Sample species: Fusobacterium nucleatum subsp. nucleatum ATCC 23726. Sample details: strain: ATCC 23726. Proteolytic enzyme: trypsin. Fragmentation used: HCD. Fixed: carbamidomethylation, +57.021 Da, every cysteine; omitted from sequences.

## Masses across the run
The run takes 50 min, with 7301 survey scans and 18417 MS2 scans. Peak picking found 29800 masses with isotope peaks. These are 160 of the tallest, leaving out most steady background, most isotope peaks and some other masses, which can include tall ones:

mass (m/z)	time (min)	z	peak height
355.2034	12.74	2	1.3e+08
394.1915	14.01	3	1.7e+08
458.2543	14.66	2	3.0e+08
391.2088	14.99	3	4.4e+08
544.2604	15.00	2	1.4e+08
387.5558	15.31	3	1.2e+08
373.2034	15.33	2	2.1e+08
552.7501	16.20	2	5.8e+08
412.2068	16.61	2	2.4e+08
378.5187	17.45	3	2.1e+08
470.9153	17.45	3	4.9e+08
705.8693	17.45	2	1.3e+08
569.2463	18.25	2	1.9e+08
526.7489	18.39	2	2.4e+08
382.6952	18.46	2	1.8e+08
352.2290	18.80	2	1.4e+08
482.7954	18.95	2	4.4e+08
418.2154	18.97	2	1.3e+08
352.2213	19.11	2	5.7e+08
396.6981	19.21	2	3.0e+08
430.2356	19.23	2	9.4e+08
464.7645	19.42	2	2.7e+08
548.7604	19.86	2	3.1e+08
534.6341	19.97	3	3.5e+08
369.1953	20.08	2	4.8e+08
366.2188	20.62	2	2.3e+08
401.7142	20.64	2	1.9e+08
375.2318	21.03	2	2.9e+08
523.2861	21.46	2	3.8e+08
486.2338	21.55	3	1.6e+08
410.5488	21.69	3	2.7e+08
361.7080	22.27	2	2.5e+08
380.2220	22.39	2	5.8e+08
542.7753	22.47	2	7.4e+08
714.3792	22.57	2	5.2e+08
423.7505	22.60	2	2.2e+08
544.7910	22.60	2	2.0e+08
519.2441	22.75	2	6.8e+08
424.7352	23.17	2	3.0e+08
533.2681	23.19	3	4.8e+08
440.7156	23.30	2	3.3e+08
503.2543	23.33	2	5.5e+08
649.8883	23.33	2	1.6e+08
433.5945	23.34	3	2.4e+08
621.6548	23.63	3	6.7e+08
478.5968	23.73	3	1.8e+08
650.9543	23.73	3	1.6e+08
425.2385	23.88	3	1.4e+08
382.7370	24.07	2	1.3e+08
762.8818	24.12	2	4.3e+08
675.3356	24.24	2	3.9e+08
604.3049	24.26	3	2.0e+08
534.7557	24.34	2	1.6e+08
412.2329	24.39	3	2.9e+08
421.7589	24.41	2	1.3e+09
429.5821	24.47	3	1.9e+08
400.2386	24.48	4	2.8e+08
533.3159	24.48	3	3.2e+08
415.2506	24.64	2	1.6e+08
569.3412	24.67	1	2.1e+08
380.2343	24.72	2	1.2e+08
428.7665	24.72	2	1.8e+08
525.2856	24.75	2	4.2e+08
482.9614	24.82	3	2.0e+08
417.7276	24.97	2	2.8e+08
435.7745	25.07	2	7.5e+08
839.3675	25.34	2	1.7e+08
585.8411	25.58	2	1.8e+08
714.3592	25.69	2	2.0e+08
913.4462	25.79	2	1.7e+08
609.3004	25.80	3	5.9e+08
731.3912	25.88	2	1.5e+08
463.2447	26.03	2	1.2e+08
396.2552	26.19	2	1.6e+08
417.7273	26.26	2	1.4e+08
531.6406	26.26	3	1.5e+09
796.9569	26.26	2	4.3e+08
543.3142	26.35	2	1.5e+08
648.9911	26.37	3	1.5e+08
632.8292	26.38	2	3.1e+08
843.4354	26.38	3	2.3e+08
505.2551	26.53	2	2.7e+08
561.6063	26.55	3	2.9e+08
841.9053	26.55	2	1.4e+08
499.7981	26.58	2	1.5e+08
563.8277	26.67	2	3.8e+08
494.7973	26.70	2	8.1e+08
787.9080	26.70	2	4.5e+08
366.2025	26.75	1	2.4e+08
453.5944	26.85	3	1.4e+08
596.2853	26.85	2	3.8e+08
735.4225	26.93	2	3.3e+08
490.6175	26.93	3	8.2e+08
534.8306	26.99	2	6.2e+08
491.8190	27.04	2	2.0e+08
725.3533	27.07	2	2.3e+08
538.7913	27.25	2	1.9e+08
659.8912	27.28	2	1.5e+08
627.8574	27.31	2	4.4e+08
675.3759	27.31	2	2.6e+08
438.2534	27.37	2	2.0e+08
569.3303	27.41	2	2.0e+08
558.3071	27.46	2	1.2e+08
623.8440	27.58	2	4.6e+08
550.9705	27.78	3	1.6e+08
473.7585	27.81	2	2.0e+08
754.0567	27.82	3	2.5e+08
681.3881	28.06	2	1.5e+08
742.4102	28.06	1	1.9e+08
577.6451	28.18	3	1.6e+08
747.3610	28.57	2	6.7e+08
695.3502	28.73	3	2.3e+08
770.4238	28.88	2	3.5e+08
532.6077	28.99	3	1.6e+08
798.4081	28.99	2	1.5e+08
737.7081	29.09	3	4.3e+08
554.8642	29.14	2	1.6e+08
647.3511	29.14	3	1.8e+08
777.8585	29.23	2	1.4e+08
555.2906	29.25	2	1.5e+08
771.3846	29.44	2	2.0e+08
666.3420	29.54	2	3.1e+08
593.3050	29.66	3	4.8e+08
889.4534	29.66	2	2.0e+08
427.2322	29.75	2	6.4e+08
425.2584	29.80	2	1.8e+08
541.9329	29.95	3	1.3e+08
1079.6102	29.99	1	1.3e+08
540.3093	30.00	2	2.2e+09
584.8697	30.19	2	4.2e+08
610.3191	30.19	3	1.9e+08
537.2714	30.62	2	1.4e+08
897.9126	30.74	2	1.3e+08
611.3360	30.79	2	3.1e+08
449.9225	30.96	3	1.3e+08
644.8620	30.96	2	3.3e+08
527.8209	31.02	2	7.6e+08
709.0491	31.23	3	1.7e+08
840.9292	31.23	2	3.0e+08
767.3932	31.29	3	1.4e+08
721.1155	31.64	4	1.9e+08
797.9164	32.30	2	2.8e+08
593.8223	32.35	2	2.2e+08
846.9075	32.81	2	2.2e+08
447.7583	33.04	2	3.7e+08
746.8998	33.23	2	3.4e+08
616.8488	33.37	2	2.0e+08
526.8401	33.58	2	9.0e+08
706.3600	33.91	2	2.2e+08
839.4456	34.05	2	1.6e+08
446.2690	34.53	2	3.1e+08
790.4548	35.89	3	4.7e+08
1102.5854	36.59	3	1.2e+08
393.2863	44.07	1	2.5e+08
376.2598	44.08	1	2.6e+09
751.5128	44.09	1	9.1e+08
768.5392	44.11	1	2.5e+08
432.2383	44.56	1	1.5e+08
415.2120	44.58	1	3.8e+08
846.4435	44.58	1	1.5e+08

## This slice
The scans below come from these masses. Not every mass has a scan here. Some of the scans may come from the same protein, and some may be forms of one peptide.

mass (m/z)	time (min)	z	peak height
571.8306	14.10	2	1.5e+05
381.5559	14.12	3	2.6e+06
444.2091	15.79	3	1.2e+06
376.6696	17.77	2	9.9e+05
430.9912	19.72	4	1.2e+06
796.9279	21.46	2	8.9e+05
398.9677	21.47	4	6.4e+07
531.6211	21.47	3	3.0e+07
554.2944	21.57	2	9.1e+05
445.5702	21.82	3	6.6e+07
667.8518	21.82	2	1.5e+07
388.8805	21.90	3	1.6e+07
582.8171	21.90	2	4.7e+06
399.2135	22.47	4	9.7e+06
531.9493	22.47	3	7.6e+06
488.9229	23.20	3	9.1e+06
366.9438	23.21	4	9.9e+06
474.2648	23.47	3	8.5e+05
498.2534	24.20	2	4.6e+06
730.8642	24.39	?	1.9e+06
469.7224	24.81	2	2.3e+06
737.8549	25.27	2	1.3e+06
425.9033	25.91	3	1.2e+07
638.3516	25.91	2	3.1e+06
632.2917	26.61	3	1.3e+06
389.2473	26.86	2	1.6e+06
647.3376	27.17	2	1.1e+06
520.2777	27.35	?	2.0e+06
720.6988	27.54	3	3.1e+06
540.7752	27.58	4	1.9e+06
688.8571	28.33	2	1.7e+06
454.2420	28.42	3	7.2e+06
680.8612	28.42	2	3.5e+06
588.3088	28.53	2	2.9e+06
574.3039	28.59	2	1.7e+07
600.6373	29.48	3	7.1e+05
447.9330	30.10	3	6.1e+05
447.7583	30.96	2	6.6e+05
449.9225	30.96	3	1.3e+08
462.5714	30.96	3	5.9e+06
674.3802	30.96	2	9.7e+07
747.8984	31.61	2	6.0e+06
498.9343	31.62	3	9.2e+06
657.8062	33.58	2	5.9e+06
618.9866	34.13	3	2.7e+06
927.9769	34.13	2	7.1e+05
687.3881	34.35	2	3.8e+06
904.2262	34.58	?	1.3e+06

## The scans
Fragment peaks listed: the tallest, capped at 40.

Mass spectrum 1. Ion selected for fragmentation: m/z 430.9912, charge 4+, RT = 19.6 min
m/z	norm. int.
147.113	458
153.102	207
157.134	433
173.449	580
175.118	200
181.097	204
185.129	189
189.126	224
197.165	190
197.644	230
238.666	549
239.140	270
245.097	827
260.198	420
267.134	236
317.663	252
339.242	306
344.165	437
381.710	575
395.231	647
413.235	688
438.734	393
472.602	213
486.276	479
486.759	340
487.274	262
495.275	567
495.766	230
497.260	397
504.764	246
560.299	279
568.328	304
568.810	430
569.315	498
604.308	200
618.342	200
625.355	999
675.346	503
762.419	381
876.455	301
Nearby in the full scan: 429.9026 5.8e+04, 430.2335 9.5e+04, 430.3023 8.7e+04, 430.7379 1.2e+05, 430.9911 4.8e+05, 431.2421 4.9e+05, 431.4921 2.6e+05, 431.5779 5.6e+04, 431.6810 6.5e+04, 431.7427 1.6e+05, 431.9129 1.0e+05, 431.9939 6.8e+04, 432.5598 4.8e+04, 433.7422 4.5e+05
Peptide call: KIPM[+15.9949]VFLNHGQHRK
Assignment confidence: high, 99%
Could also be: none
Protein: 2-hydroxyglutaryl-CoA dehydratase D-component (hgdB, D5RC19)
Fragment matches:
y1 147.113
b3 339.242
int PM[+15.9949]V 344.165
y6^2 381.710
y7^2 438.734
b4 486.276
y8-NH3^2 486.759
y8^2 495.275
y9-NH3^2 560.299
y4 568.328
y9^2 568.810
y9^2 isotope 569.315
y10^2 618.342
y5 625.355
y6 762.419
y7 876.455

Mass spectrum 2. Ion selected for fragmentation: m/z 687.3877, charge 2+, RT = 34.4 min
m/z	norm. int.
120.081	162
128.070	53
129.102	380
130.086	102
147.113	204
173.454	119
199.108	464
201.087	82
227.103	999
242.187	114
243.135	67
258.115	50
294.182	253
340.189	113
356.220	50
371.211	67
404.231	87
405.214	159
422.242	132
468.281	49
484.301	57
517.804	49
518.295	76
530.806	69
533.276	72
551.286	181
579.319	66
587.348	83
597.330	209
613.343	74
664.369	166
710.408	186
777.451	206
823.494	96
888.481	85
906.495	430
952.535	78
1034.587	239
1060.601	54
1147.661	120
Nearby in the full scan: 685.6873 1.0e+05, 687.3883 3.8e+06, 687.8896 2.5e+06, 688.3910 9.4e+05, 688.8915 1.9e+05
Peptide call: [+26.0157]-AEIKELLEQFK
Assignment confidence: fairly high, 90%
Could also be: none
Protein: 2-hydroxyglutaryl-CoA dehydratase D-component (hgdB, D5RC19)
Fragment matches:
Imm-F 120.081
y1-H2O 129.102
y1-NH3 130.086
y1 147.113
a2 199.108
b2 227.103
int IK 242.187
int EI 243.135
y2 294.182
b3 340.189
int ELL 356.220
y3-H2O 404.231
y3-NH3 405.214
y3 422.242
b4 468.281
y8^2 517.804
y4-H2O 533.276
y4 551.286
b5-H2O 579.319
b5 597.330
y5 664.369
b6 710.408
y6 777.451
b7 823.494
y7-H2O 888.481
y7 906.495
b8 952.535
y8 1034.587
y9 1147.661

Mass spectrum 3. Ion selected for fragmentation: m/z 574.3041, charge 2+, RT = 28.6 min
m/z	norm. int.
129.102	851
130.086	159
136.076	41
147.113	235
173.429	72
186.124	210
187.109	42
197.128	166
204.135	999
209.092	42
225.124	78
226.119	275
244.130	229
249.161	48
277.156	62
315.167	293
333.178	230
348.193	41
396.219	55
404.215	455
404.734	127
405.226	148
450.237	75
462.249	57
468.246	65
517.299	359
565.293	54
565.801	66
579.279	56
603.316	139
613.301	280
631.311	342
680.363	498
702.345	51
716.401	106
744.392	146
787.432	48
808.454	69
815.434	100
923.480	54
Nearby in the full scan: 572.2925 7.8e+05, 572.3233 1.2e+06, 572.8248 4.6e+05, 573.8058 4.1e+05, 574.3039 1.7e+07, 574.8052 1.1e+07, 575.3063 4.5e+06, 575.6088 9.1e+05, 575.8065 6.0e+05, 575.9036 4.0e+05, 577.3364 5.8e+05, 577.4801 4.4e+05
Peptide call: [-17.0265]-QLDKYLAEGK
Assignment confidence: high, 99%
Could also be: none
Protein: 2-hydroxyglutaryl-CoA dehydratase D-component (hgdB, D5RC19)
Fragment matches:
y1-H2O 129.102
y1-NH3 130.086
Imm-Y 136.076
y1 147.113
y2-H2O 186.124
y2-NH3 187.109
a2 197.128
y2 204.135
b2 225.124
int DK 244.130
int YL-CO 249.161
int YL 277.156
y3-H2O 315.167
y3 333.178
int YLA 348.193
y7-NH3^2 396.219
y4 404.215
y7^2 404.734
b4-H2O 450.237
y8^2 462.249
b4 468.246
y5 517.299
p-H2O^2 565.293
a5 603.316
b5-H2O 613.301
b5 631.311
y6 680.363
a6 716.401
b6 744.392
a7 787.432
y7 808.454
b7 815.434
y8 923.480

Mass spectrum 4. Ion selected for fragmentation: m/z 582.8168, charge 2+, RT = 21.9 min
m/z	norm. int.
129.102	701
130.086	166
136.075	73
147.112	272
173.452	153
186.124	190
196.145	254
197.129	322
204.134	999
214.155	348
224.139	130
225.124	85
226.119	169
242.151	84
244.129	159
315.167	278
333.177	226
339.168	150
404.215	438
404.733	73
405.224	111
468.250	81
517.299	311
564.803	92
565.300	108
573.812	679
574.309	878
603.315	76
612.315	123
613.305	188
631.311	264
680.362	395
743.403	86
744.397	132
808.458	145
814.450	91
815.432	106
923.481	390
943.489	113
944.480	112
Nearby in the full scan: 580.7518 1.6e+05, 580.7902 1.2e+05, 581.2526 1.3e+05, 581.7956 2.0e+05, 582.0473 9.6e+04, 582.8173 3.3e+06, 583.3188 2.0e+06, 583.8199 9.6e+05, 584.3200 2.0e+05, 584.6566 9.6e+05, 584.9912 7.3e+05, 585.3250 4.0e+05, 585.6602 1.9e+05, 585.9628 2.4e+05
Relative to scan 3, this peptide measures about 17.03 Da heavier. The peaks in common include scan 3's y2, y3, y4, y5, y6, y7, y7^2 and y8. Shifted by that mass: scan 3's b2 to 242.151.
Peptide call: QLDKYLAEGK
Assignment confidence: high, 99%
Could also be: none
Protein: 2-hydroxyglutaryl-CoA dehydratase D-component (hgdB, D5RC19)
Fragment matches:
y1-H2O 129.102
y1-NH3 130.086
Imm-Y 136.075
y1 147.112
y2-H2O 186.124
y2 204.134
a2 214.155
b2-H2O 224.139
b2-NH3 225.124
b2 242.151
int DK 244.129
y3-H2O 315.167
y3 333.177
b3-H2O 339.168
y4 404.215
y7^2 404.733
b4-NH3 468.250
y5 517.299
p-H2O^2 573.812
p-NH3^2 574.309
b5-NH3 631.311
y6 680.362
b6-H2O 743.403
b6-NH3 744.397
y7 808.458
b7-H2O 814.450
b7-NH3 815.432
y8 923.481
b8-H2O 943.489
b8-NH3 944.480

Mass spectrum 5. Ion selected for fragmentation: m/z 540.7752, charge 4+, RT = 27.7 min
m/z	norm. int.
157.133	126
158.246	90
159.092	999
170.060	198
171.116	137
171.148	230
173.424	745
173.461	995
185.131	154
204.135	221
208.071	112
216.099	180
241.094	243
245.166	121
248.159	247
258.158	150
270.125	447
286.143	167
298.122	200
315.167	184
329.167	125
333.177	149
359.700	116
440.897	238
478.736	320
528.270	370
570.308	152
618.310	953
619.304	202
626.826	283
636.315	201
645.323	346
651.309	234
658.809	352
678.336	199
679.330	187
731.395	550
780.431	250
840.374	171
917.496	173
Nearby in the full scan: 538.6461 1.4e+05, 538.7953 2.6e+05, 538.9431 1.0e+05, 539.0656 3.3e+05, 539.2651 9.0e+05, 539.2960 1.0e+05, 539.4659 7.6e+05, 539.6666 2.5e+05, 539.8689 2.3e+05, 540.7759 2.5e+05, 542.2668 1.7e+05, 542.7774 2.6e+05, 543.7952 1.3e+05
Peptide call: RPKPNM[+15.9949]SEVM[+15.9949]NLIGEVEGK
Assignment confidence: fairly high, 90%
Could also be: none
Protein: Ribose-phosphate pyrophosphokinase (prs, Q8RHM2)
Fragment matches:
y2 204.135
y3-H2O 315.167
y3 333.177
b8^2 478.736
b9^2 528.270
y6 618.310
y17^3 636.315
b11^2 658.809
y7 731.395

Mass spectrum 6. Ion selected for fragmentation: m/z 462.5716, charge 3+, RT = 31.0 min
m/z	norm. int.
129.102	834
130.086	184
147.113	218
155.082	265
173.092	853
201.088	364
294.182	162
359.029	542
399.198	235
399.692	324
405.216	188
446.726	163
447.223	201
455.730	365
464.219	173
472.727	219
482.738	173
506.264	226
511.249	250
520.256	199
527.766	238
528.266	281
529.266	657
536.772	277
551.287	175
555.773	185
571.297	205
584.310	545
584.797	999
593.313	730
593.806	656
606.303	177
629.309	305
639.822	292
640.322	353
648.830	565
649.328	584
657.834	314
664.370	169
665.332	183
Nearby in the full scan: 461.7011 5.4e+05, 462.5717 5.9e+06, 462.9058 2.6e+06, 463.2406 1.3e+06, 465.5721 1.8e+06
Against scan 2, the neutral mass is about 11.93 Da heavier. Shared peaks include scan 2's y1, y2, y4 and y5.
Peptide call: AEIKELLEQFK with a calcium ion in place of two protons (+37.947 Da) (unlocalised)
Assignment confidence: fairly high, 90%
Could also be: none
Protein: 2-hydroxyglutaryl-CoA dehydratase D-component (hgdB, D5RC19)
Fragment matches:
y1-H2O 129.102
y1-NH3 130.086
y1 147.113
a2 173.092
b2 201.088
y2 294.182
y3-NH3 405.216
y7^2 472.727
b8^2 482.738
y8-H2O^2 527.766
y8-H2O^2 isotope 528.266
y8^2 536.772
y4 551.287
y9-H2O^2 584.310
y9-NH3^2 584.797
y9^2 593.313
y10-H2O^2 648.830
y10-NH3^2 649.328
y10^2 657.834
y5 664.370

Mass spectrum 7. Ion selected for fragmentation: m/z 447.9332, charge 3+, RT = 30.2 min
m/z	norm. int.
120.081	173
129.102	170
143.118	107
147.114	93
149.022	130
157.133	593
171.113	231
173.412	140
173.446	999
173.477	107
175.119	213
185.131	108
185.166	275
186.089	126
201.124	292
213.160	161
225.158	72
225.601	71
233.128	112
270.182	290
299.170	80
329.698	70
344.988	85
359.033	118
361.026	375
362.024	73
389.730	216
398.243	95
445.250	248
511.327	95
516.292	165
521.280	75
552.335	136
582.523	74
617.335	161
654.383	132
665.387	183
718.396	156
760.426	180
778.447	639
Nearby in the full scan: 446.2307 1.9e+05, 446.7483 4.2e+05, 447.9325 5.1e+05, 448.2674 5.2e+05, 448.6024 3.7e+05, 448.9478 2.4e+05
Peptide call: LVANLLTTAGVNR
Assignment confidence: high, 99%
Could also be: none
Protein: Ribose-phosphate pyrophosphokinase (prs, Q8RHM2)
Fragment matches:
y1 175.119
a2 185.166
b2 213.160
int ANL 299.170
b4 398.243
y4 445.250
b5 511.327
y5 516.292
y10-NH3^2 521.280
y6 617.335
y7 718.396

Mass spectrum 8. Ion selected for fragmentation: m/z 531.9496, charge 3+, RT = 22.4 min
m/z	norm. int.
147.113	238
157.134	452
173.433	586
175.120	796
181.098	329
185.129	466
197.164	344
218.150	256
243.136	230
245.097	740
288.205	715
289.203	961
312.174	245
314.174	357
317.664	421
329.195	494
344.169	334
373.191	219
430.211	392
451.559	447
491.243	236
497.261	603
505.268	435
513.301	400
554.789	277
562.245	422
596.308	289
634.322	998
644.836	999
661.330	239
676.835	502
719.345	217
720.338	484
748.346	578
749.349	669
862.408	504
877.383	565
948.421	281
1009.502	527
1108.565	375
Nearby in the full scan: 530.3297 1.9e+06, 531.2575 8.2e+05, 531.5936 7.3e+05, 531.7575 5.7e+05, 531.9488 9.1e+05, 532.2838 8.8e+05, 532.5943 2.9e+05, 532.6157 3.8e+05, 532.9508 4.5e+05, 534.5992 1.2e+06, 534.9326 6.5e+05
Peptide call: KIPM[+15.9949]VFLN[+0.9840]HGQHR
Assignment confidence: fairly high, 95%
Could also be: none
Protein: 2-hydroxyglutaryl-CoA dehydratase D-component (hgdB, D5RC19)
Fragment matches:
y1 175.120
y5^2 317.664
int PM[+15.9949]V 344.169
y11^3 451.559
y4 497.261
y9^2 554.789
y5 634.322
y11-CH4SO^2 644.836
y11^2 676.835
int PM[+15.9949]VFLN[+0.9840] 719.345
y6 749.349
y8 1009.502
y9 1108.565

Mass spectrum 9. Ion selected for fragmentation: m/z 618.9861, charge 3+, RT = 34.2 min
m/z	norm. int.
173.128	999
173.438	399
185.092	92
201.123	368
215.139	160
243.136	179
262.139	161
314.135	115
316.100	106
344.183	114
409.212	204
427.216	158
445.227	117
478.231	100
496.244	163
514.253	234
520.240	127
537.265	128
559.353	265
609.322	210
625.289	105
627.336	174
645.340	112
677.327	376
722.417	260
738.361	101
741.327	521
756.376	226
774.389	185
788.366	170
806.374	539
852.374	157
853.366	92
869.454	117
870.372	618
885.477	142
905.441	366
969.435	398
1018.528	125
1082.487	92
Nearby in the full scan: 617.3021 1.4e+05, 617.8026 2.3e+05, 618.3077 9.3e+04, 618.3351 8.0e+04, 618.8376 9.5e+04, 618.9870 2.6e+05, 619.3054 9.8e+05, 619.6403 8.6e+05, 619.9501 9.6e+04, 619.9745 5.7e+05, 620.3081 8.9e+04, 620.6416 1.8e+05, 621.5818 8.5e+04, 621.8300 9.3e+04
Peptide call: AKDYFPTFYYSLALR
Assignment confidence: fairly high, 90%
Could also be: none
Protein: 2-hydroxyglutaryl-CoA dehydratase D-component (hgdB, D5RC19)
Fragment matches:
b4 478.231
y5 559.353
b5 625.289
y6 722.417
b7-NH3 806.374
y7 885.477

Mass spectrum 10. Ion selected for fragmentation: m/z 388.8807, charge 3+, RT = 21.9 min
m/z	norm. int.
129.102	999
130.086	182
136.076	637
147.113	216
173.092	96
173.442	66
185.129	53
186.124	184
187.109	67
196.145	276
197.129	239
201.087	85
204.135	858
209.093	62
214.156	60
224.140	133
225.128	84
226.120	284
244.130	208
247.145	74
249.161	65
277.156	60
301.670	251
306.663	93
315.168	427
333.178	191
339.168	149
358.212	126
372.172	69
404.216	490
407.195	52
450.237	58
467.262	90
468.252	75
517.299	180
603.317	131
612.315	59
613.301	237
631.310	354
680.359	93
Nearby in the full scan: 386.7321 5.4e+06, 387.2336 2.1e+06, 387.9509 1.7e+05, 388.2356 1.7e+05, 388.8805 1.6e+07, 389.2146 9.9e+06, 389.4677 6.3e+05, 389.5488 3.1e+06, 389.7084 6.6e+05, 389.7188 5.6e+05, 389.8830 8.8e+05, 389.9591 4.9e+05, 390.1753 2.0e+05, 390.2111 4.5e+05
Same neutral mass as scan 4, in a different charge state and at about the same time. Recurring here: scan 4's y1, y2, y3, y4, y5 and y6.
Peptide call: QLDKYLAEGK
Assignment confidence: high, 99%
Could also be: none
Protein: 2-hydroxyglutaryl-CoA dehydratase D-component (hgdB, D5RC19)
Fragment matches:
y1-H2O 129.102
y1-NH3 130.086
Imm-Y 136.076
y1 147.113
int AE-CO 173.092
int LA 185.129
y2-H2O 186.124
y2-NH3 187.109
int AE 201.087
y2 204.135
a2 214.156
b2-H2O 224.140
int DK 244.130
int YL-CO 249.161
int YL 277.156
y3-H2O 315.168
y3 333.178
b3-H2O 339.168
y4 404.216
int DKY 407.195
b4-H2O 467.262
y5 517.299
b5-NH3 631.310
y6 680.359

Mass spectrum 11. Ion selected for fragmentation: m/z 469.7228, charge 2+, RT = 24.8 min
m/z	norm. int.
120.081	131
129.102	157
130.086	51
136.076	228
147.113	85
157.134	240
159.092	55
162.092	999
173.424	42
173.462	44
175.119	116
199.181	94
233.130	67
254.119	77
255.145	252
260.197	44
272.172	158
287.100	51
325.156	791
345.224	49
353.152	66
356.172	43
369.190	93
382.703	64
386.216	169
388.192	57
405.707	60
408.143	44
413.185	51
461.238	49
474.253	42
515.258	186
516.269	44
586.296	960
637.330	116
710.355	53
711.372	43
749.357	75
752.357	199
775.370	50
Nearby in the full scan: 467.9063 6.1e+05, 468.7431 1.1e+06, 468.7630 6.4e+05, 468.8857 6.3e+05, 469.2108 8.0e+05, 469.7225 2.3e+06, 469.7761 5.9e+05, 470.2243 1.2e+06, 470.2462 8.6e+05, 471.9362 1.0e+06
Peptide call: [+26.0157]-YYAENPR
Assignment confidence: fairly high, 85%
Could also be: none
Protein: 2-hydroxyglutaryl-CoA dehydratase D-component (hgdB, D5RC19)
Fragment matches:
Imm-Y 136.076
a1 162.092
y1 175.119
y2-NH3 255.145
y2 272.172
a2 325.156
b2 353.152
y3-NH3 369.190
y3 386.216
y4 515.258
y5 586.296
y6 749.357

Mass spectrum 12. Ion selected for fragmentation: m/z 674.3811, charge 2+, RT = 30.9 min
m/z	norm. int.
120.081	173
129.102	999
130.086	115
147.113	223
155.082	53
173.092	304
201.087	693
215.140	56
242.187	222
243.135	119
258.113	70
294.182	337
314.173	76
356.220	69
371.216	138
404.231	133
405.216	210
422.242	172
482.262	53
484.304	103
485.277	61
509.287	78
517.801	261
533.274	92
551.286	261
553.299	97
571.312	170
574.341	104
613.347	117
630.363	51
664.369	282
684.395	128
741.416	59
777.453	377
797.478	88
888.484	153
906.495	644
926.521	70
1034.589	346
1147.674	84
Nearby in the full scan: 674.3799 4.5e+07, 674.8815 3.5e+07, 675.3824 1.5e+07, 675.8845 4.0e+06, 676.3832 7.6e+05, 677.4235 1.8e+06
Against scan 2, this peptide measures about 26.01 Da lighter. The peaks in common include scan 2's y3, y4, y5, y6, y7, y8, y8^2 and y9. Shifted by that mass: scan 2's b2 to 201.087, b3 to 314.173, b5 to 571.312, b6 to 684.395, b7 to 797.478.
Peptide call: AEIKELLEQFK
Assignment confidence: high, 99%
Could also be: none
Protein: 2-hydroxyglutaryl-CoA dehydratase D-component (hgdB, D5RC19)
Fragment matches:
Imm-F 120.081
y1-H2O 129.102
y1-NH3 130.086
y1 147.113
a2 173.092
b2 201.087
int EI-CO 215.140
int IK 242.187
int EI 243.135
y2 294.182
b3 314.173
int ELL 356.220
y3-H2O 404.231
y3-NH3 405.216
y3 422.242
y8-NH3^2 509.287
y8^2 517.801
y4-H2O 533.274
y4 551.286
b5-H2O 553.299
b5 571.312
y9^2 574.341
y5 664.369
b6 684.395
y6 777.453
b7 797.478
y7-H2O 888.484
y7 906.495
b8 926.521
y8 1034.589
y9 1147.674

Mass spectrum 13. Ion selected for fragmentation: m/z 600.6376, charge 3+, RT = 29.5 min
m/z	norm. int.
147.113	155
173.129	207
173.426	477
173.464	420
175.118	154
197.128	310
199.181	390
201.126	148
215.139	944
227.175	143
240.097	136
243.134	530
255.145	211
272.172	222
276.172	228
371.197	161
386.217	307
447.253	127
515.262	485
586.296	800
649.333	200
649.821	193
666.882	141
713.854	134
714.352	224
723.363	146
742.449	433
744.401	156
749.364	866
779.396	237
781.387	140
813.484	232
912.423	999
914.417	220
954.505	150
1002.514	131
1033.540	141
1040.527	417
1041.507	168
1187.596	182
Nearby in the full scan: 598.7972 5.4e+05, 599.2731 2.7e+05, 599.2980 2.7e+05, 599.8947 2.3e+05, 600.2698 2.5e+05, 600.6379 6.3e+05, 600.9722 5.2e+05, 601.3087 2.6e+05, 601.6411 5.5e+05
Against scan 11, the neutral mass is about 861.46 Da heavier. Recurring here: scan 11's y1, y2, y3, y4, y5 and y6.
Peptide call: ELLEQFKYYAENPR
Assignment confidence: high, 99%
Could also be: none
Protein: 2-hydroxyglutaryl-CoA dehydratase D-component (hgdB, D5RC19)
Fragment matches:
y1 175.118
int LL-CO 199.181
a2 215.139
int LL 227.175
b2 243.134
y2-NH3 255.145
y2 272.172
int FK 276.172
int LEQ 371.197
y3 386.217
y4 515.262
y5 586.296
y10-H2O^2 649.333
y10-NH3^2 649.821
y11-H2O^2 713.854
y11-H2O^2 isotope 714.352
y6 749.364
y12^2 779.396
y7 912.423
b8-H2O 1033.540
y8 1040.527
y9 1187.596

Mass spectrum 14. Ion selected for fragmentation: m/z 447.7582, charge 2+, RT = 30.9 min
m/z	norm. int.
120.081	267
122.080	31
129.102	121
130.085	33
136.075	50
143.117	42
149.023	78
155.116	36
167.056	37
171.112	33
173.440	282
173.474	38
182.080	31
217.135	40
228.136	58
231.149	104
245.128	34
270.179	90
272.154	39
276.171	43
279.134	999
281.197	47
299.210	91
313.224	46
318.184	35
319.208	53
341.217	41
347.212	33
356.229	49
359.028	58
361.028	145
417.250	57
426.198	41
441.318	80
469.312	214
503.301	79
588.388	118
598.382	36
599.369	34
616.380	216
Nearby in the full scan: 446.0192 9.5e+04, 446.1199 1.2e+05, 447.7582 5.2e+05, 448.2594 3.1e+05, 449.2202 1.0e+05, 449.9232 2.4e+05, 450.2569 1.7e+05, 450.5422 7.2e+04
Peptide call: KAVGIFPY
Assignment confidence: high, 98%
Could also be: none
Protein: 2-hydroxyglutaryl-CoA dehydratase D-component (hgdB, D5RC19)
Fragment matches:
Imm-F 120.081
Imm-Y 136.075
int AV-CO 143.117
int AV 171.112
y1 182.080
int FP-CO 217.135
int AVG 228.136
int FP 245.128
int VGI 270.179
y2 279.134
b3-H2O 281.197
b3 299.210
int AVGI 341.217
b4 356.229
int VGIF 417.250
y3 426.198
a5 441.318
b5 469.312
a6 588.388
b6-H2O 598.382
b6 616.380

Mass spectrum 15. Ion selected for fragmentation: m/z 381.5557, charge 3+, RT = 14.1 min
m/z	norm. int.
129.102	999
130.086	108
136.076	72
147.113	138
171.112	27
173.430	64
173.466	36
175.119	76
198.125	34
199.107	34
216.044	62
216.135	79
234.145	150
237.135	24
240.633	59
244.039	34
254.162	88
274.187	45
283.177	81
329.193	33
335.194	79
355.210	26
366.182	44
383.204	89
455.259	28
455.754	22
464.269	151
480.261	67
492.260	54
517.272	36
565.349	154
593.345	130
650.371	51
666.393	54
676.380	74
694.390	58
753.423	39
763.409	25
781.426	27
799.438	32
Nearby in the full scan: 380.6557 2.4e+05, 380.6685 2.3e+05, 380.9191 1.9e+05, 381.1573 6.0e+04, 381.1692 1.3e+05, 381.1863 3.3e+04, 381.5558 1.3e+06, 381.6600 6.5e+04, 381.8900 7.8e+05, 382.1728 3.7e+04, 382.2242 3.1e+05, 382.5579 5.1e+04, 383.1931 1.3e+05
Peptide call: SKPREPITSK
Assignment confidence: fairly high, 90%
Could also be: none
Protein: Ribose-phosphate pyrophosphokinase (prs, Q8RHM2)
Fragment matches:
y1-H2O 129.102
y1-NH3 130.086
y1 147.113
b2-H2O 198.125
b2-NH3 199.107
b2 216.135
y2 234.145
y3 335.194
int PRE 383.204
b8^2 455.259
y8-NH3^2 455.754
y8^2 464.269
int PREP 480.261
int PREPI 593.345
int PREPIT 694.390

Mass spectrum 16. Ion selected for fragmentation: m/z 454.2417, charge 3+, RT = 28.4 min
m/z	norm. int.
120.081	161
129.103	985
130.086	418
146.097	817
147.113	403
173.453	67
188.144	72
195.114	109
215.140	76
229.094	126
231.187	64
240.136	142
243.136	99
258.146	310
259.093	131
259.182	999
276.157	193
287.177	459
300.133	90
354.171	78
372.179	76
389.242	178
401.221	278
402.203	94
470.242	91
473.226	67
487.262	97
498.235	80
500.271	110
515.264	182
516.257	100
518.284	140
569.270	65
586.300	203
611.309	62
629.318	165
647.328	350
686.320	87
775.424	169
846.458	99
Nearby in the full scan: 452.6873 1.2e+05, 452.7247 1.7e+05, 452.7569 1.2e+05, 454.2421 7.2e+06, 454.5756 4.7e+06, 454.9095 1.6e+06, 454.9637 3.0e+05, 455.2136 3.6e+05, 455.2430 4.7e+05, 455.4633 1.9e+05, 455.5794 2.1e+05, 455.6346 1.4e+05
Peptide call: [+26.0157]-IFNNAKEELEK
Assignment confidence: fairly high, 90%
Could also be: none
Protein: 2-hydroxyglutaryl-CoA dehydratase D-component (hgdB, D5RC19)
Fragment matches:
Imm-F 120.081
y1-H2O 129.103
y1-NH3 130.086
y1 147.113
int EL-CO 215.140
int NN 229.094
int EL 243.136
y2-H2O 258.146
int EE 259.093
a2 259.182
y2 276.157
b2 287.177
int NNA 300.133
int EEL-H2O 354.171
int EEL 372.179
y3 389.242
b3 401.221
b4-NH3 498.235
y4-H2O 500.271
b4 515.264
y4 518.284
b5-NH3 569.270
b5 586.300
y10^2 611.309
y5-H2O 629.318
y5 647.328
y6 775.424
y7 846.458

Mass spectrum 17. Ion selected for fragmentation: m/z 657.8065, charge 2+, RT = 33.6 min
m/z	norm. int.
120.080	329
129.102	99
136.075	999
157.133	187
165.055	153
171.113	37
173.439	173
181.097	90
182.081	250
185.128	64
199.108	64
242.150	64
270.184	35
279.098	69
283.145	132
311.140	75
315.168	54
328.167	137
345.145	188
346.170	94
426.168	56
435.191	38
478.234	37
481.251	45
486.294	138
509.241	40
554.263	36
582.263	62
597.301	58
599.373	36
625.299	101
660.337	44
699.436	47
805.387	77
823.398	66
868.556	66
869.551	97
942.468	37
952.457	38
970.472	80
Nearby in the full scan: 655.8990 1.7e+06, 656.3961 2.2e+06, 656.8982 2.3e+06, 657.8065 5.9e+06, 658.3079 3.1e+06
Compared with scan 9, this peptide measures about 540.34 Da lighter. Shared peaks include that scan's b4 and b5. Moved by the same mass: that scan's y6 to 182.081 (y1 here), y7 to 345.145 (y2 here).
Peptide call: AKDYFPTFYY
Assignment confidence: high, 99%
Could also be: none
Protein: 2-hydroxyglutaryl-CoA dehydratase D-component (hgdB, D5RC19)
Fragment matches:
Imm-F 120.080
Imm-Y 136.075
int PT-CO 171.113
int PT-H2O 181.097
y1 182.081
int PT 199.108
int DY 279.098
int YF-CO 283.145
int YF 311.140
b3 315.168
y2 345.145
int DYF 426.168
b4 478.234
int YFPT 509.241
int KDYF 554.263
a5 597.301
b5 625.299
b7-H2O 805.387
b7 823.398
a8 942.468
b8-H2O 952.457
b8 970.472

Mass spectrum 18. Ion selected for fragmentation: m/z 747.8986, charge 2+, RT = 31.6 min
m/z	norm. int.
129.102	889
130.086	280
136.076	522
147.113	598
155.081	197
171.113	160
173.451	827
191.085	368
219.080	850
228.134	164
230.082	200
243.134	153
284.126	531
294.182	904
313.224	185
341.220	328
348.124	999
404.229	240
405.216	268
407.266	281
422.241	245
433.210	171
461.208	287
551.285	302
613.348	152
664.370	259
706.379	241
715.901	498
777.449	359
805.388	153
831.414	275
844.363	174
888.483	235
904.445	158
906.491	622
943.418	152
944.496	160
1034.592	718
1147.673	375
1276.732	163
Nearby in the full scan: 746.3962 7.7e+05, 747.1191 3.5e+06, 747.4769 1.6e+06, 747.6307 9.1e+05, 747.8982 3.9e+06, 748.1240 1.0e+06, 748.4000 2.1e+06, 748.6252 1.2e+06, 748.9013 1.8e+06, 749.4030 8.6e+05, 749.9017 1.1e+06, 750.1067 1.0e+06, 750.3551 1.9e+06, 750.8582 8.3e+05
Against scan 12, this peptide measures about 147.04 Da heavier. Recurring here: scan 12's y2, y3, y4, y5, y6, y7, y8 and y9. Moved by the same mass: that scan's b2 to 348.124 (b3 here), b3 to 461.208 (b4 here).
Peptide call: M[+15.9949]AEIKELLEQFK
Assignment confidence: high, 99%
Could also be: none
Protein: 2-hydroxyglutaryl-CoA dehydratase D-component (hgdB, D5RC19)
Fragment matches:
y1-H2O 129.102
y1-NH3 130.086
y1 147.113
b2-CH4SO 155.081
a2 191.085
b2 219.080
int EI 243.134
b3-CH4SO 284.126
y2 294.182
b3 348.124
y3-H2O 404.229
y3-NH3 405.216
y3 422.241
a4 433.210
b4 461.208
y4 551.285
y5 664.370
p-CH4SO^2 715.901
y6 777.449
y7-H2O 888.483
y7 906.491
y8 1034.592
y9 1147.673
y10 1276.732

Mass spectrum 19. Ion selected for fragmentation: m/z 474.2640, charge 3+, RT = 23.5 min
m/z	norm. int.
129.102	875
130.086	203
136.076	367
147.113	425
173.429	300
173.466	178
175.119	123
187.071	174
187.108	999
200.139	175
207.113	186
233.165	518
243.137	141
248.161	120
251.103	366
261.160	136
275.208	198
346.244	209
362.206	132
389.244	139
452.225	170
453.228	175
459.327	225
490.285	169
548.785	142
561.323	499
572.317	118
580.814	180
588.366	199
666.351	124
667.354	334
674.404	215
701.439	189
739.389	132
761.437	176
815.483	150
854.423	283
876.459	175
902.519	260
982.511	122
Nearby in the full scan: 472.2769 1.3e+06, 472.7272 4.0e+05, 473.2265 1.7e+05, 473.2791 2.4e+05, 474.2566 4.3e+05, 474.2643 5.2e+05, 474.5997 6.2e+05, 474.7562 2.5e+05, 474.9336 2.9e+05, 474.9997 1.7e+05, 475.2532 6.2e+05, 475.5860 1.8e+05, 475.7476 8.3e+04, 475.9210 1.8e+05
Peptide call: IFSGNSNLELAKK
Assignment confidence: high, 99%
Could also be: none
Protein: Ribose-phosphate pyrophosphokinase (prs, Q8RHM2)
Fragment matches:
y1-H2O 129.102
y1-NH3 130.086
y1 147.113
a2 233.165
b2 261.160
y2 275.208
y3 346.244
y4 459.327
y11^2 580.814
y5 588.366
y7 815.483
y8 902.519

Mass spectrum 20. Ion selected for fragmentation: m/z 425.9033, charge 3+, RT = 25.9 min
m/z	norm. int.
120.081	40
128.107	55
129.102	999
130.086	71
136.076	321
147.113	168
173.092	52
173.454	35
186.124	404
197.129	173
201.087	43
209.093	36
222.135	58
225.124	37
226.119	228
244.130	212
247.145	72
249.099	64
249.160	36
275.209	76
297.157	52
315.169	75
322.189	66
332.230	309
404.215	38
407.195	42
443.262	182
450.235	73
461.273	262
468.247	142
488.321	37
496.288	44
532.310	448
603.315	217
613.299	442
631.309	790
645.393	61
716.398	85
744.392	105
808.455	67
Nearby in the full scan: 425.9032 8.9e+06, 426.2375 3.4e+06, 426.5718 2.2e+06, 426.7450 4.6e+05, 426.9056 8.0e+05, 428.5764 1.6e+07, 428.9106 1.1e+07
Against scan 3, this peptide measures about 128.09 Da heavier. Shared peaks include scan 3's b2, b4, b5, b6 and y1. Shifted by that mass: scan 3's y2 to 332.230 (y3 here), y3 to 461.273 (y4 here), y4 to 532.310 (y5 here), y5 to 645.393 (y6 here), y6 to 808.455 (y7 here).
Peptide call: [-17.0265]-QLDKYLAEGKK
Assignment confidence: high, 99%
Could also be: none
Protein: 2-hydroxyglutaryl-CoA dehydratase D-component (hgdB, D5RC19)
Fragment matches:
y1-H2O 129.102
y1-NH3 130.086
Imm-Y 136.076
y1 147.113
int AE-CO 173.092
int GK 186.124
a2 197.129
int AE 201.087
y4-H2O^2 222.135
b2 225.124
int DK 244.130
y2 275.209
int EGK-H2O 297.157
int EGK 315.169
y3 332.230
int DKY 407.195
y4-H2O 443.262
b4-H2O 450.235
y4 461.273
b4 468.247
y5 532.310
a5 603.315
b5-H2O 613.299
b5 631.309
y6 645.393
a6 716.398
b6 744.392
y7 808.455

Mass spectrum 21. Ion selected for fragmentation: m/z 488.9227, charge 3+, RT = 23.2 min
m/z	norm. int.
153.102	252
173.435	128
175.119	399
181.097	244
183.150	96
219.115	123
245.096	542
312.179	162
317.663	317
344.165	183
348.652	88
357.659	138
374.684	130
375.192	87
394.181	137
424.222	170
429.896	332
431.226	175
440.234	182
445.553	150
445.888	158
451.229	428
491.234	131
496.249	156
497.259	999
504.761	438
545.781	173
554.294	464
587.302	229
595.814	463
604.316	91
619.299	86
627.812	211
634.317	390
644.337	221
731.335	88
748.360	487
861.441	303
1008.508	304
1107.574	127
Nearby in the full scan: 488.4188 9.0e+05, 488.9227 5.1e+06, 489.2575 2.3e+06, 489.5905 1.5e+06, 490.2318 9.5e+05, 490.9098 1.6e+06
Relative to scan 8, this peptide measures about 129.08 Da lighter. Recurring here: scan 8's y1, y4, y5 and y5^2.
Peptide call: IPM[+15.9949]VFLNHGQHR
Assignment confidence: high, 99%
Could also be: none
Protein: 2-hydroxyglutaryl-CoA dehydratase D-component (hgdB, D5RC19)
Fragment matches:
y1 175.119
a2 183.150
int PM[+15.9949] 245.096
y2 312.179
y5^2 317.663
int PM[+15.9949]V 344.165
y6^2 374.684
int M[+15.9949]VF 394.181
y7^2 431.226
y3 440.234
y11^3 451.229
int PM[+15.9949]VF 491.234
y8-NH3^2 496.249
y4 497.259
y8^2 504.761
y9-NH3^2 545.781
y9^2 554.294
y10-CH4SO^2 595.814
b5 604.316
y10-NH3^2 619.299
y10^2 627.812
y5 634.317
y6-NH3 731.335
y6 748.360
y7 861.441
y8 1008.508
y9 1107.574

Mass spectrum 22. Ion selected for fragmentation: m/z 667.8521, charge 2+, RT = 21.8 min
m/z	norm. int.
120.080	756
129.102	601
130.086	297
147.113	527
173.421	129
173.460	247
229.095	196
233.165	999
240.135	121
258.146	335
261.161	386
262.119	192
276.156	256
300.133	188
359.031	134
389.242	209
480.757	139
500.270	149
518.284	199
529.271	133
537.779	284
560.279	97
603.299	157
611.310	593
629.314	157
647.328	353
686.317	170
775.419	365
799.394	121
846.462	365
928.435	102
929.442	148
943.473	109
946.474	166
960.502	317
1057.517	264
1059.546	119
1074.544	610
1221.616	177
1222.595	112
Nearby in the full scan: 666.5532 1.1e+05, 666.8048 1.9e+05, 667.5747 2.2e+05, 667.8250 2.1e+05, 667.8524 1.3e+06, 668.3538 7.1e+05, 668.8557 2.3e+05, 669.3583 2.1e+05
Against scan 16, the neutral mass is about 26.01 Da lighter. The peaks in common include scan 16's y1, y2, y3, y4, y5, y6, y7 and y10^2. Moved by the same mass: scan 16's b2 to 261.161, b5 to 560.279.
Peptide call: IFNNAKEELEK
Assignment confidence: high, 99%
Could also be: none
Protein: 2-hydroxyglutaryl-CoA dehydratase D-component (hgdB, D5RC19)
Fragment matches:
Imm-F 120.080
y1-H2O 129.102
y1-NH3 130.086
y1 147.113
int NN 229.095
a2 233.165
y2-H2O 258.146
b2 261.161
int FN 262.119
y2 276.156
int NNA 300.133
y3 389.242
y8^2 480.757
y4-H2O 500.270
y4 518.284
y9-NH3^2 529.271
y9^2 537.779
b5 560.279
y10^2 611.310
y5-H2O 629.314
y5 647.328
y6 775.419
y7 846.462
b8-NH3 929.442
y8-NH3 943.473
b8 946.474
y8 960.502
y9-NH3 1057.517
b9 1059.546
y9 1074.544
y10 1221.616

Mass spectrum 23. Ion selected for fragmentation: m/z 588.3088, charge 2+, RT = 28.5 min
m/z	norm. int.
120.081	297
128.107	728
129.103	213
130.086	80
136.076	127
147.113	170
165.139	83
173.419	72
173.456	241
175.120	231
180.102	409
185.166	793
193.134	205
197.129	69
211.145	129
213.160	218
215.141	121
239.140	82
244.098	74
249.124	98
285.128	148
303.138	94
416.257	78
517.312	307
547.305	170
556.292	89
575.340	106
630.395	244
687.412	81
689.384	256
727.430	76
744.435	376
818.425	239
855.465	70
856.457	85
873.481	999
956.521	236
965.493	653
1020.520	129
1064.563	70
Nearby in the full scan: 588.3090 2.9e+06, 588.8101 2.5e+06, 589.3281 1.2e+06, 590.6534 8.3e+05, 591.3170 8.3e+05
Peptide call: unidentified

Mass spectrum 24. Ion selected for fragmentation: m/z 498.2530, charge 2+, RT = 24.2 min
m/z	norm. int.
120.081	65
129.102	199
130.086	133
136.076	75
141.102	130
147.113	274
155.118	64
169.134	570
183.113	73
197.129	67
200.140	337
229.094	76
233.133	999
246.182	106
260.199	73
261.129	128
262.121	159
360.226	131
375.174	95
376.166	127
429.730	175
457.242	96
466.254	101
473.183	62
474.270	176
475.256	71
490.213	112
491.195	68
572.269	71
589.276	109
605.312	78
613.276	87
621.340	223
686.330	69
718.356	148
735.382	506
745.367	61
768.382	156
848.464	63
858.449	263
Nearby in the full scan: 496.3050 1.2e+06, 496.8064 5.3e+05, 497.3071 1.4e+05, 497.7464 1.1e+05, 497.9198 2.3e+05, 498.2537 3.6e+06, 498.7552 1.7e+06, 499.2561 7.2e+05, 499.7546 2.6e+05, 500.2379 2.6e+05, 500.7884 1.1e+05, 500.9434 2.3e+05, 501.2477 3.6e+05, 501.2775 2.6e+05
Peptide call: M[+15.9949]INFNNVK
Assignment confidence: high, 99%
Could also be: none
Protein: Ribose-phosphate pyrophosphokinase (prs, Q8RHM2)
Fragment matches:
Imm-F 120.081
y1-H2O 129.102
y1-NH3 130.086
y1 147.113
b2-CH4SO 197.129
int NN 229.094
a2 233.133
y2 246.182
b2 261.129
int NF 262.121
y3 360.226
b3 375.174
int NFN 376.166
y4-NH3 457.242
p-CH4SO^2 466.254
y4 474.270
y5 621.340
b6-CH4SO 686.330
y6-NH3 718.356
y6 735.382
y7 848.464

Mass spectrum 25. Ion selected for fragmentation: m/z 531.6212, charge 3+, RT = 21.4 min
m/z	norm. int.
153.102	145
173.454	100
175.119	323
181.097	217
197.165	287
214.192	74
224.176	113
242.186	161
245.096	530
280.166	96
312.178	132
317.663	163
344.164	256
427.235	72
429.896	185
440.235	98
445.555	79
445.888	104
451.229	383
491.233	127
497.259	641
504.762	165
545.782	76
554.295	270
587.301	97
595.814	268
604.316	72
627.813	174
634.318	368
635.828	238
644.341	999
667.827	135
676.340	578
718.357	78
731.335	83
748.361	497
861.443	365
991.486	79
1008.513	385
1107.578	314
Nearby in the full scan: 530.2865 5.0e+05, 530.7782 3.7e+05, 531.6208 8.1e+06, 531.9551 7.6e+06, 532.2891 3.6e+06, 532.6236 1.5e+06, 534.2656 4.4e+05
Compared with scan 8, this peptide measures about 0.99 Da lighter. Recurring here: scan 8's y1, y4, y5 and y5^2. Shifted by that mass, divided by the ion's charge: that scan's y6 to 748.361, y8 to 1008.513, y9 to 1107.578, y9^2 to 554.295, y11^2 to 676.340.
Peptide call: KIPM[+15.9949]VFLNHGQHR
Assignment confidence: high, 99%
Could also be: none
Protein: 2-hydroxyglutaryl-CoA dehydratase D-component (hgdB, D5RC19)
Fragment matches:
y1 175.119
a2 214.192
b2-H2O 224.176
b2 242.186
int PM[+15.9949] 245.096
y2 312.178
y5^2 317.663
int PM[+15.9949]V 344.164
y3 440.235
y11^3 451.229
int PM[+15.9949]VF 491.233
y4 497.259
y8^2 504.762
y9-NH3^2 545.782
y9^2 554.295
y10-CH4SO^2 595.814
int PM[+15.9949]VFL 604.316
y10^2 627.813
y5 634.318
y11-CH4SO^2 644.341
y11-NH3^2 667.827
y11^2 676.340
int PM[+15.9949]VFLN 718.357
y6-NH3 731.335
y6 748.361
y7 861.443
y8-NH3 991.486
y8 1008.513
y9 1107.578

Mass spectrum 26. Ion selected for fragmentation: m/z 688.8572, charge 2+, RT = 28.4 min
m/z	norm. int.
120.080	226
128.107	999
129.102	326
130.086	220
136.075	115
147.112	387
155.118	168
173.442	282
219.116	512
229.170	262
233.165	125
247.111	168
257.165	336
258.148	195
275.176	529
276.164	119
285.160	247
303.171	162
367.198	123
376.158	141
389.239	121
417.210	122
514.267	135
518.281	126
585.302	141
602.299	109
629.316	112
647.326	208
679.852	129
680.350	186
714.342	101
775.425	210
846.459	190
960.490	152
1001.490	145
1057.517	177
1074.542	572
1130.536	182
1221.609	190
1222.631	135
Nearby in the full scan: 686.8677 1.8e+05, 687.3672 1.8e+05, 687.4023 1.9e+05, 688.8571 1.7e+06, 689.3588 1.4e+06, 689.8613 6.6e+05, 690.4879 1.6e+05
Compared with scan 22, the neutral mass is about 42.01 Da heavier. The peaks in common include that scan's y3, y4, y5, y6, y7, y8, y9 and y10. Shifted by that mass: scan 22's b2 to 303.171, b5 to 602.299.
Peptide call: [+42.0106]-IFNNAKEELEK
Assignment confidence: fairly high, 85%
Could also be: none
Protein: 2-hydroxyglutaryl-CoA dehydratase D-component (hgdB, D5RC19)
Fragment matches:
Imm-F 120.080
a1 128.107
y1-H2O 129.102
y1-NH3 130.086
y1 147.112
y2-H2O 258.148
a2 275.176
b2-H2O 285.160
b2 303.171
int FNN 376.158
y3 389.239
b3 417.210
y4 518.281
b5 602.299
y5-H2O 629.316
y5 647.326
p-H2O^2 679.852
p-NH3^2 680.350
y6 775.425
y7 846.459
y8 960.490
y9-NH3 1057.517
y9 1074.542
y10 1221.609

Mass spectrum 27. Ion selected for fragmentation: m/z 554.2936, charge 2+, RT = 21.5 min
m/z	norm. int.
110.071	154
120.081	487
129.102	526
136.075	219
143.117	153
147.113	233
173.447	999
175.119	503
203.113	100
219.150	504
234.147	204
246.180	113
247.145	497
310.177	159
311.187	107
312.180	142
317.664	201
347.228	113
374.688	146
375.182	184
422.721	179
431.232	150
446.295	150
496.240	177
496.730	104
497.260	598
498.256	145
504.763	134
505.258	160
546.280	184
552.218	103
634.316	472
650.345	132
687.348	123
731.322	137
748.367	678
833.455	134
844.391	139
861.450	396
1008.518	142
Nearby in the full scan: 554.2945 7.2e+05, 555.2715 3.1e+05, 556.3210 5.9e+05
Relative to scan 21, the neutral mass is about 357.17 Da lighter. The peaks in common include that scan's y5, y5^2, y6, y6^2, y7, y7^2, y8 and y8^2. Shifted by that mass: scan 21's b5 to 247.145 (b2 here).
Peptide call: VFLNHGQHR
Assignment confidence: high, 99%
Could also be: none
Protein: 2-hydroxyglutaryl-CoA dehydratase D-component (hgdB, D5RC19)
Fragment matches:
Imm-H 110.071
Imm-F 120.081
y1 175.119
a2 219.150
b2 247.145
y2 312.180
y5^2 317.664
y6^2 374.688
y7-NH3^2 422.721
y7^2 431.232
y4 497.260
y8^2 504.763
y5 634.316
b6-H2O 650.345
y6 748.367
y7 861.450
y8 1008.518

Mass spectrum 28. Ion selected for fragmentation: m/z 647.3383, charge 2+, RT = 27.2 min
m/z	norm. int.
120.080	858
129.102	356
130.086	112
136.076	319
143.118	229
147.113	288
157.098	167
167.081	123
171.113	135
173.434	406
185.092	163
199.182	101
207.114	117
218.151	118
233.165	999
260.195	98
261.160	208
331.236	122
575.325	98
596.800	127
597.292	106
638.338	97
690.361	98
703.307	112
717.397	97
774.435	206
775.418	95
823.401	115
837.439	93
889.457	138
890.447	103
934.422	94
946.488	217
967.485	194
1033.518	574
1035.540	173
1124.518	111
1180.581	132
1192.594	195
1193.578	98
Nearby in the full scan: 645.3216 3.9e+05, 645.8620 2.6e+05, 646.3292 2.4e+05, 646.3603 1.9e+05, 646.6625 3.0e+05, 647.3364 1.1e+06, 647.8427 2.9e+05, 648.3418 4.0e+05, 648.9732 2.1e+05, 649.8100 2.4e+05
Peptide call: IFSGS[+27.9949]SNLELAK
Assignment confidence: fairly high, 85%
Could also be: none
Protein: a variant or close relative of Ribose-phosphate pyrophosphokinase (prs, Q8RHM2)
Fragment matches:
Imm-F 120.080
y1-H2O 129.102
y1-NH3 130.086
y1 147.113
y2 218.151
a2 233.165
b2 261.160
y3 331.236
p-H2O^2 638.338
b7-H2O 703.307
y7 774.435
y8 889.457
y9 946.488
y10 1033.518
y11 1180.581

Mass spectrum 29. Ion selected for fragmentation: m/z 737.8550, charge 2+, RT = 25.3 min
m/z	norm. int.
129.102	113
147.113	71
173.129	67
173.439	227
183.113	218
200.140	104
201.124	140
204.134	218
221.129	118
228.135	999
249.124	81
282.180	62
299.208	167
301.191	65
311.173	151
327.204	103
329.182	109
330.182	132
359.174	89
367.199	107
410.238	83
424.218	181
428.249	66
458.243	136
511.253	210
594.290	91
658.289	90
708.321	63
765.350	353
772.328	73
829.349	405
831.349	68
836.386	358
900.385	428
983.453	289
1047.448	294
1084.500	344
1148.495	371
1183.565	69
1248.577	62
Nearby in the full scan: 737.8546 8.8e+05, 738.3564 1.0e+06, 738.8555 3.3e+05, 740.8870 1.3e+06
Peptide call: AGVVTFAGNM[+15.9949]SGYGK
Assignment confidence: high, 99%
Could also be: none
Protein: Peptidase, M23 family (HMPREF0397_0565, D5RBI0)
Fragment matches:
y1-H2O 129.102
y1 147.113
int VT-CO 173.129
int VT-H2O 183.113
a3 200.140
int VT 201.124
y2 204.134
int TF-CO 221.129
b3 228.135
int TF 249.124
a4 299.208
b4 327.204
y3 367.199
b5-H2O 410.238
y4 424.218
b5 428.249
y5 511.253
y6-CH4SO 594.290
y6 658.289
y8-CH4SO 765.350
y7 772.328
y8 829.349
y9-CH4SO 836.386
y9 900.385
y10-CH4SO 983.453
y10 1047.448
y11-CH4SO 1084.500
y11 1148.495
y12-CH4SO 1183.565

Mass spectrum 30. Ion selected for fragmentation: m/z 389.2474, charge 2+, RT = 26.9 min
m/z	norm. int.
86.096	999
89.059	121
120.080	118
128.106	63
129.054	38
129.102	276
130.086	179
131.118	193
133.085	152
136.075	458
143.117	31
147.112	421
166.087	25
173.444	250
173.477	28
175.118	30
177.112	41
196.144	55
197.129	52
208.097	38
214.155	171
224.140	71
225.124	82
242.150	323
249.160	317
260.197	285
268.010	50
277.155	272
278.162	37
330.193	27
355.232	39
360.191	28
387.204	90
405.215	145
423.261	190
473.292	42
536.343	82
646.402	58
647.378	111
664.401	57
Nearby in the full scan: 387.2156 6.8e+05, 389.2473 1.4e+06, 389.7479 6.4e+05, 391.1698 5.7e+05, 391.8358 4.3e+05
Peptide call: GLALYIK
Assignment confidence: medium, 80%
Could also be: none
Protein: Uncharacterized protein (HMPREF3221_00519, A0A133P6R5), if the peptide is right
Fragment matches:
Imm-L/I 86.096
y1-H2O 129.102
y1-NH3 130.086
Imm-Y 136.075
a2 143.117
y1 147.112
a3 214.155
b3-H2O 224.140
b3 242.150
int LY-CO 249.160
y2 260.197
int LY 277.155
b4 355.232
y3 423.261
y4 536.343

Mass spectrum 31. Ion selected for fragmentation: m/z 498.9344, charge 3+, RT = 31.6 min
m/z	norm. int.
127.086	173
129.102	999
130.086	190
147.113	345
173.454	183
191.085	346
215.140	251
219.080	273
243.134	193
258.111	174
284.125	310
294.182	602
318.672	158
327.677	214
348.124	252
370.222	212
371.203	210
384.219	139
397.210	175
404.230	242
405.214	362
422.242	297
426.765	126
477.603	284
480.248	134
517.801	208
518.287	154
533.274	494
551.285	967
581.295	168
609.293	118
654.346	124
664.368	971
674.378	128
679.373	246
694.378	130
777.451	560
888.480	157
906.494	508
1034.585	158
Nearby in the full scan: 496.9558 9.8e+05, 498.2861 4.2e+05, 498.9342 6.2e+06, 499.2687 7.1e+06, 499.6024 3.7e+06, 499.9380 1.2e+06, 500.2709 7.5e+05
The same neutral mass as scan 18, at another charge and at about the same time. Recurring here: scan 18's y1, y2, y3, y4, y5, y6, y7 and y8.
Peptide call: M[+15.9949]AEIKELLEQFK
Assignment confidence: high, 99%
Could also be: none
Protein: 2-hydroxyglutaryl-CoA dehydratase D-component (hgdB, D5RC19)
Fragment matches:
y1-H2O 129.102
y1-NH3 130.086
y1 147.113
a2 191.085
int EI-CO 215.140
b2 219.080
int EI 243.134
b3-CH4SO 284.125
y2 294.182
b3 348.124
b4-CH4SO 397.210
y3-H2O 404.230
y3-NH3 405.214
y3 422.242
p-CH4SO^3 477.603
y8^2 517.801
y4-H2O 533.274
y4 551.285
b6-CH4SO 654.346
y5 664.368
y11^2 674.378
y6 777.451
y7-H2O 888.480
y7 906.494
y8 1034.585

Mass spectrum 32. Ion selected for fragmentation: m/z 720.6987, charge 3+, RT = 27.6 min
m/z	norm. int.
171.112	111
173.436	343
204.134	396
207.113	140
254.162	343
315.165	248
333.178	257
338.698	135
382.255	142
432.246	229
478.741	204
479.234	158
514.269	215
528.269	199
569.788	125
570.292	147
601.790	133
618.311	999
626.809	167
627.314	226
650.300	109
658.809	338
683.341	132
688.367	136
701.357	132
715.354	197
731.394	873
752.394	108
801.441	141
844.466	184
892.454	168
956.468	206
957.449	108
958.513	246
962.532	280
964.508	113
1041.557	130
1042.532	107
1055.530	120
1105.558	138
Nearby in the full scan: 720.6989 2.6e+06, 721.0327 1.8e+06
Same neutral mass as scan 5, in a different charge state and at about the same time. The peaks in common include that scan's b8^2, b9^2, b11^2, y2, y3, y6 and y7.
Peptide call: RPKPNM[+15.9949]SEVM[+15.9949]NLIGEVEGK
Assignment confidence: high, 99%
Could also be: none
Protein: Ribose-phosphate pyrophosphokinase (prs, Q8RHM2)
Fragment matches:
int IG 171.112
y2 204.134
b2 254.162
y3-H2O 315.165
y3 333.178
b3 382.255
y4 432.246
b8^2 478.741
b9^2 528.269
b10^2 601.790
y6 618.311
b11-NH3^2 650.300
b11^2 658.809
b12^2 715.354
y7 731.394
y8 844.466
b8 956.468
y9 958.513
y10-CH4SO 1041.557
b9 1055.530
y10 1105.558

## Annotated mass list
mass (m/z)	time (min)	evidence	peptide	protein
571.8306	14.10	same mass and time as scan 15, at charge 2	SKPREPITSK	prs
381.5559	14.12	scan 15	SKPREPITSK	prs
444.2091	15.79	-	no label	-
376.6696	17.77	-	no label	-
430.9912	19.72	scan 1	KIPM[+15.9949]VFLNHGQHRK	hgdB
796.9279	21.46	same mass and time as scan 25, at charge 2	KIPM[+15.9949]VFLNHGQHR	hgdB
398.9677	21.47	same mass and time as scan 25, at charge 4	KIPM[+15.9949]VFLNHGQHR	hgdB
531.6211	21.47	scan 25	KIPM[+15.9949]VFLNHGQHR	hgdB
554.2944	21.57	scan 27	VFLNHGQHR	hgdB
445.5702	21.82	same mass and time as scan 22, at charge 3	IFNNAKEELEK	hgdB
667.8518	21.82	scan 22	IFNNAKEELEK	hgdB
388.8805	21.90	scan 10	QLDKYLAEGK	hgdB
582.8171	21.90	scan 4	QLDKYLAEGK	hgdB
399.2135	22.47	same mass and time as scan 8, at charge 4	KIPM[+15.9949]VFLN[+0.9840]HGQHR	hgdB
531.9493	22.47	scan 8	KIPM[+15.9949]VFLN[+0.9840]HGQHR	hgdB
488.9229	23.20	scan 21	IPM[+15.9949]VFLNHGQHR	hgdB
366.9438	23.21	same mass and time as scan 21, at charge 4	IPM[+15.9949]VFLNHGQHR	hgdB
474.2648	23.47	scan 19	IFSGNSNLELAKK	prs
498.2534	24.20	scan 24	M[+15.9949]INFNNVK	prs
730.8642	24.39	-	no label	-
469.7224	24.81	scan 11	[+26.0157]-YYAENPR	hgdB
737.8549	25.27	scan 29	AGVVTFAGNM[+15.9949]SGYGK	Peptidase, M23 family (D5RBI0)
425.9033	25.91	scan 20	[-17.0265]-QLDKYLAEGKK	hgdB
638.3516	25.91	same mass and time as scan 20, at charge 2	[-17.0265]-QLDKYLAEGKK	hgdB
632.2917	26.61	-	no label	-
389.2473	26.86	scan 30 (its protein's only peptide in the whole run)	GLALYIK (uncertain)	Uncharacterized protein (A0A133P6R5), if the peptide is right (rests on one peptide)
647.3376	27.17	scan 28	IFSGS[+27.9949]SNLELAK	a variant or close relative of prs
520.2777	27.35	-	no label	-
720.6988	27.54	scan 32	RPKPNM[+15.9949]SEVM[+15.9949]NLIGEVEGK	prs
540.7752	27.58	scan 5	RPKPNM[+15.9949]SEVM[+15.9949]NLIGEVEGK	prs
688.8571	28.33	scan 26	[+42.0106]-IFNNAKEELEK	hgdB
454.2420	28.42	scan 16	[+26.0157]-IFNNAKEELEK	hgdB
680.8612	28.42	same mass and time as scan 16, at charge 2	[+26.0157]-IFNNAKEELEK	hgdB
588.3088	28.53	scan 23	no label	-
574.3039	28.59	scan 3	[-17.0265]-QLDKYLAEGK	hgdB
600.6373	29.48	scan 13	ELLEQFKYYAENPR	hgdB
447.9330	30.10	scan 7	LVANLLTTAGVNR	prs
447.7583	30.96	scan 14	KAVGIFPY	hgdB
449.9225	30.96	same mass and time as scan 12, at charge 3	AEIKELLEQFK	hgdB
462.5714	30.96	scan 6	AEIKELLEQFK with a calcium ion in place of two protons (+37.947 Da); the site is not settled	hgdB
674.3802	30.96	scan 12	AEIKELLEQFK	hgdB
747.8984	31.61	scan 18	M[+15.9949]AEIKELLEQFK	hgdB
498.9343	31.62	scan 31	M[+15.9949]AEIKELLEQFK	hgdB
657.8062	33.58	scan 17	AKDYFPTFYY	hgdB
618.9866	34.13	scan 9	AKDYFPTFYYSLALR	hgdB
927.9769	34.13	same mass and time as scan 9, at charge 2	AKDYFPTFYYSLALR	hgdB
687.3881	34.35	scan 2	[+26.0157]-AEIKELLEQFK	hgdB
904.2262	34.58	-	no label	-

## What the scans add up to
- Scans 1, 2, 3, 4, 6, 8, 9, 10, 11, 12, 13, 14, 16, 17, 18, 20, 21, 22, 25, 26, 27 and 31: 14 peptides of 2-hydroxyglutaryl-CoA dehydratase D-component (hgdB, D5RC19). These scans cover residues 1-19, 21-38, 65-79, 118-131 and 142-152 of its 382 residues.
- Scans 5, 7, 15, 19, 24, 28 and 32: 6 peptides of Ribose-phosphate pyrophosphokinase (prs, Q8RHM2) or of its close relatives.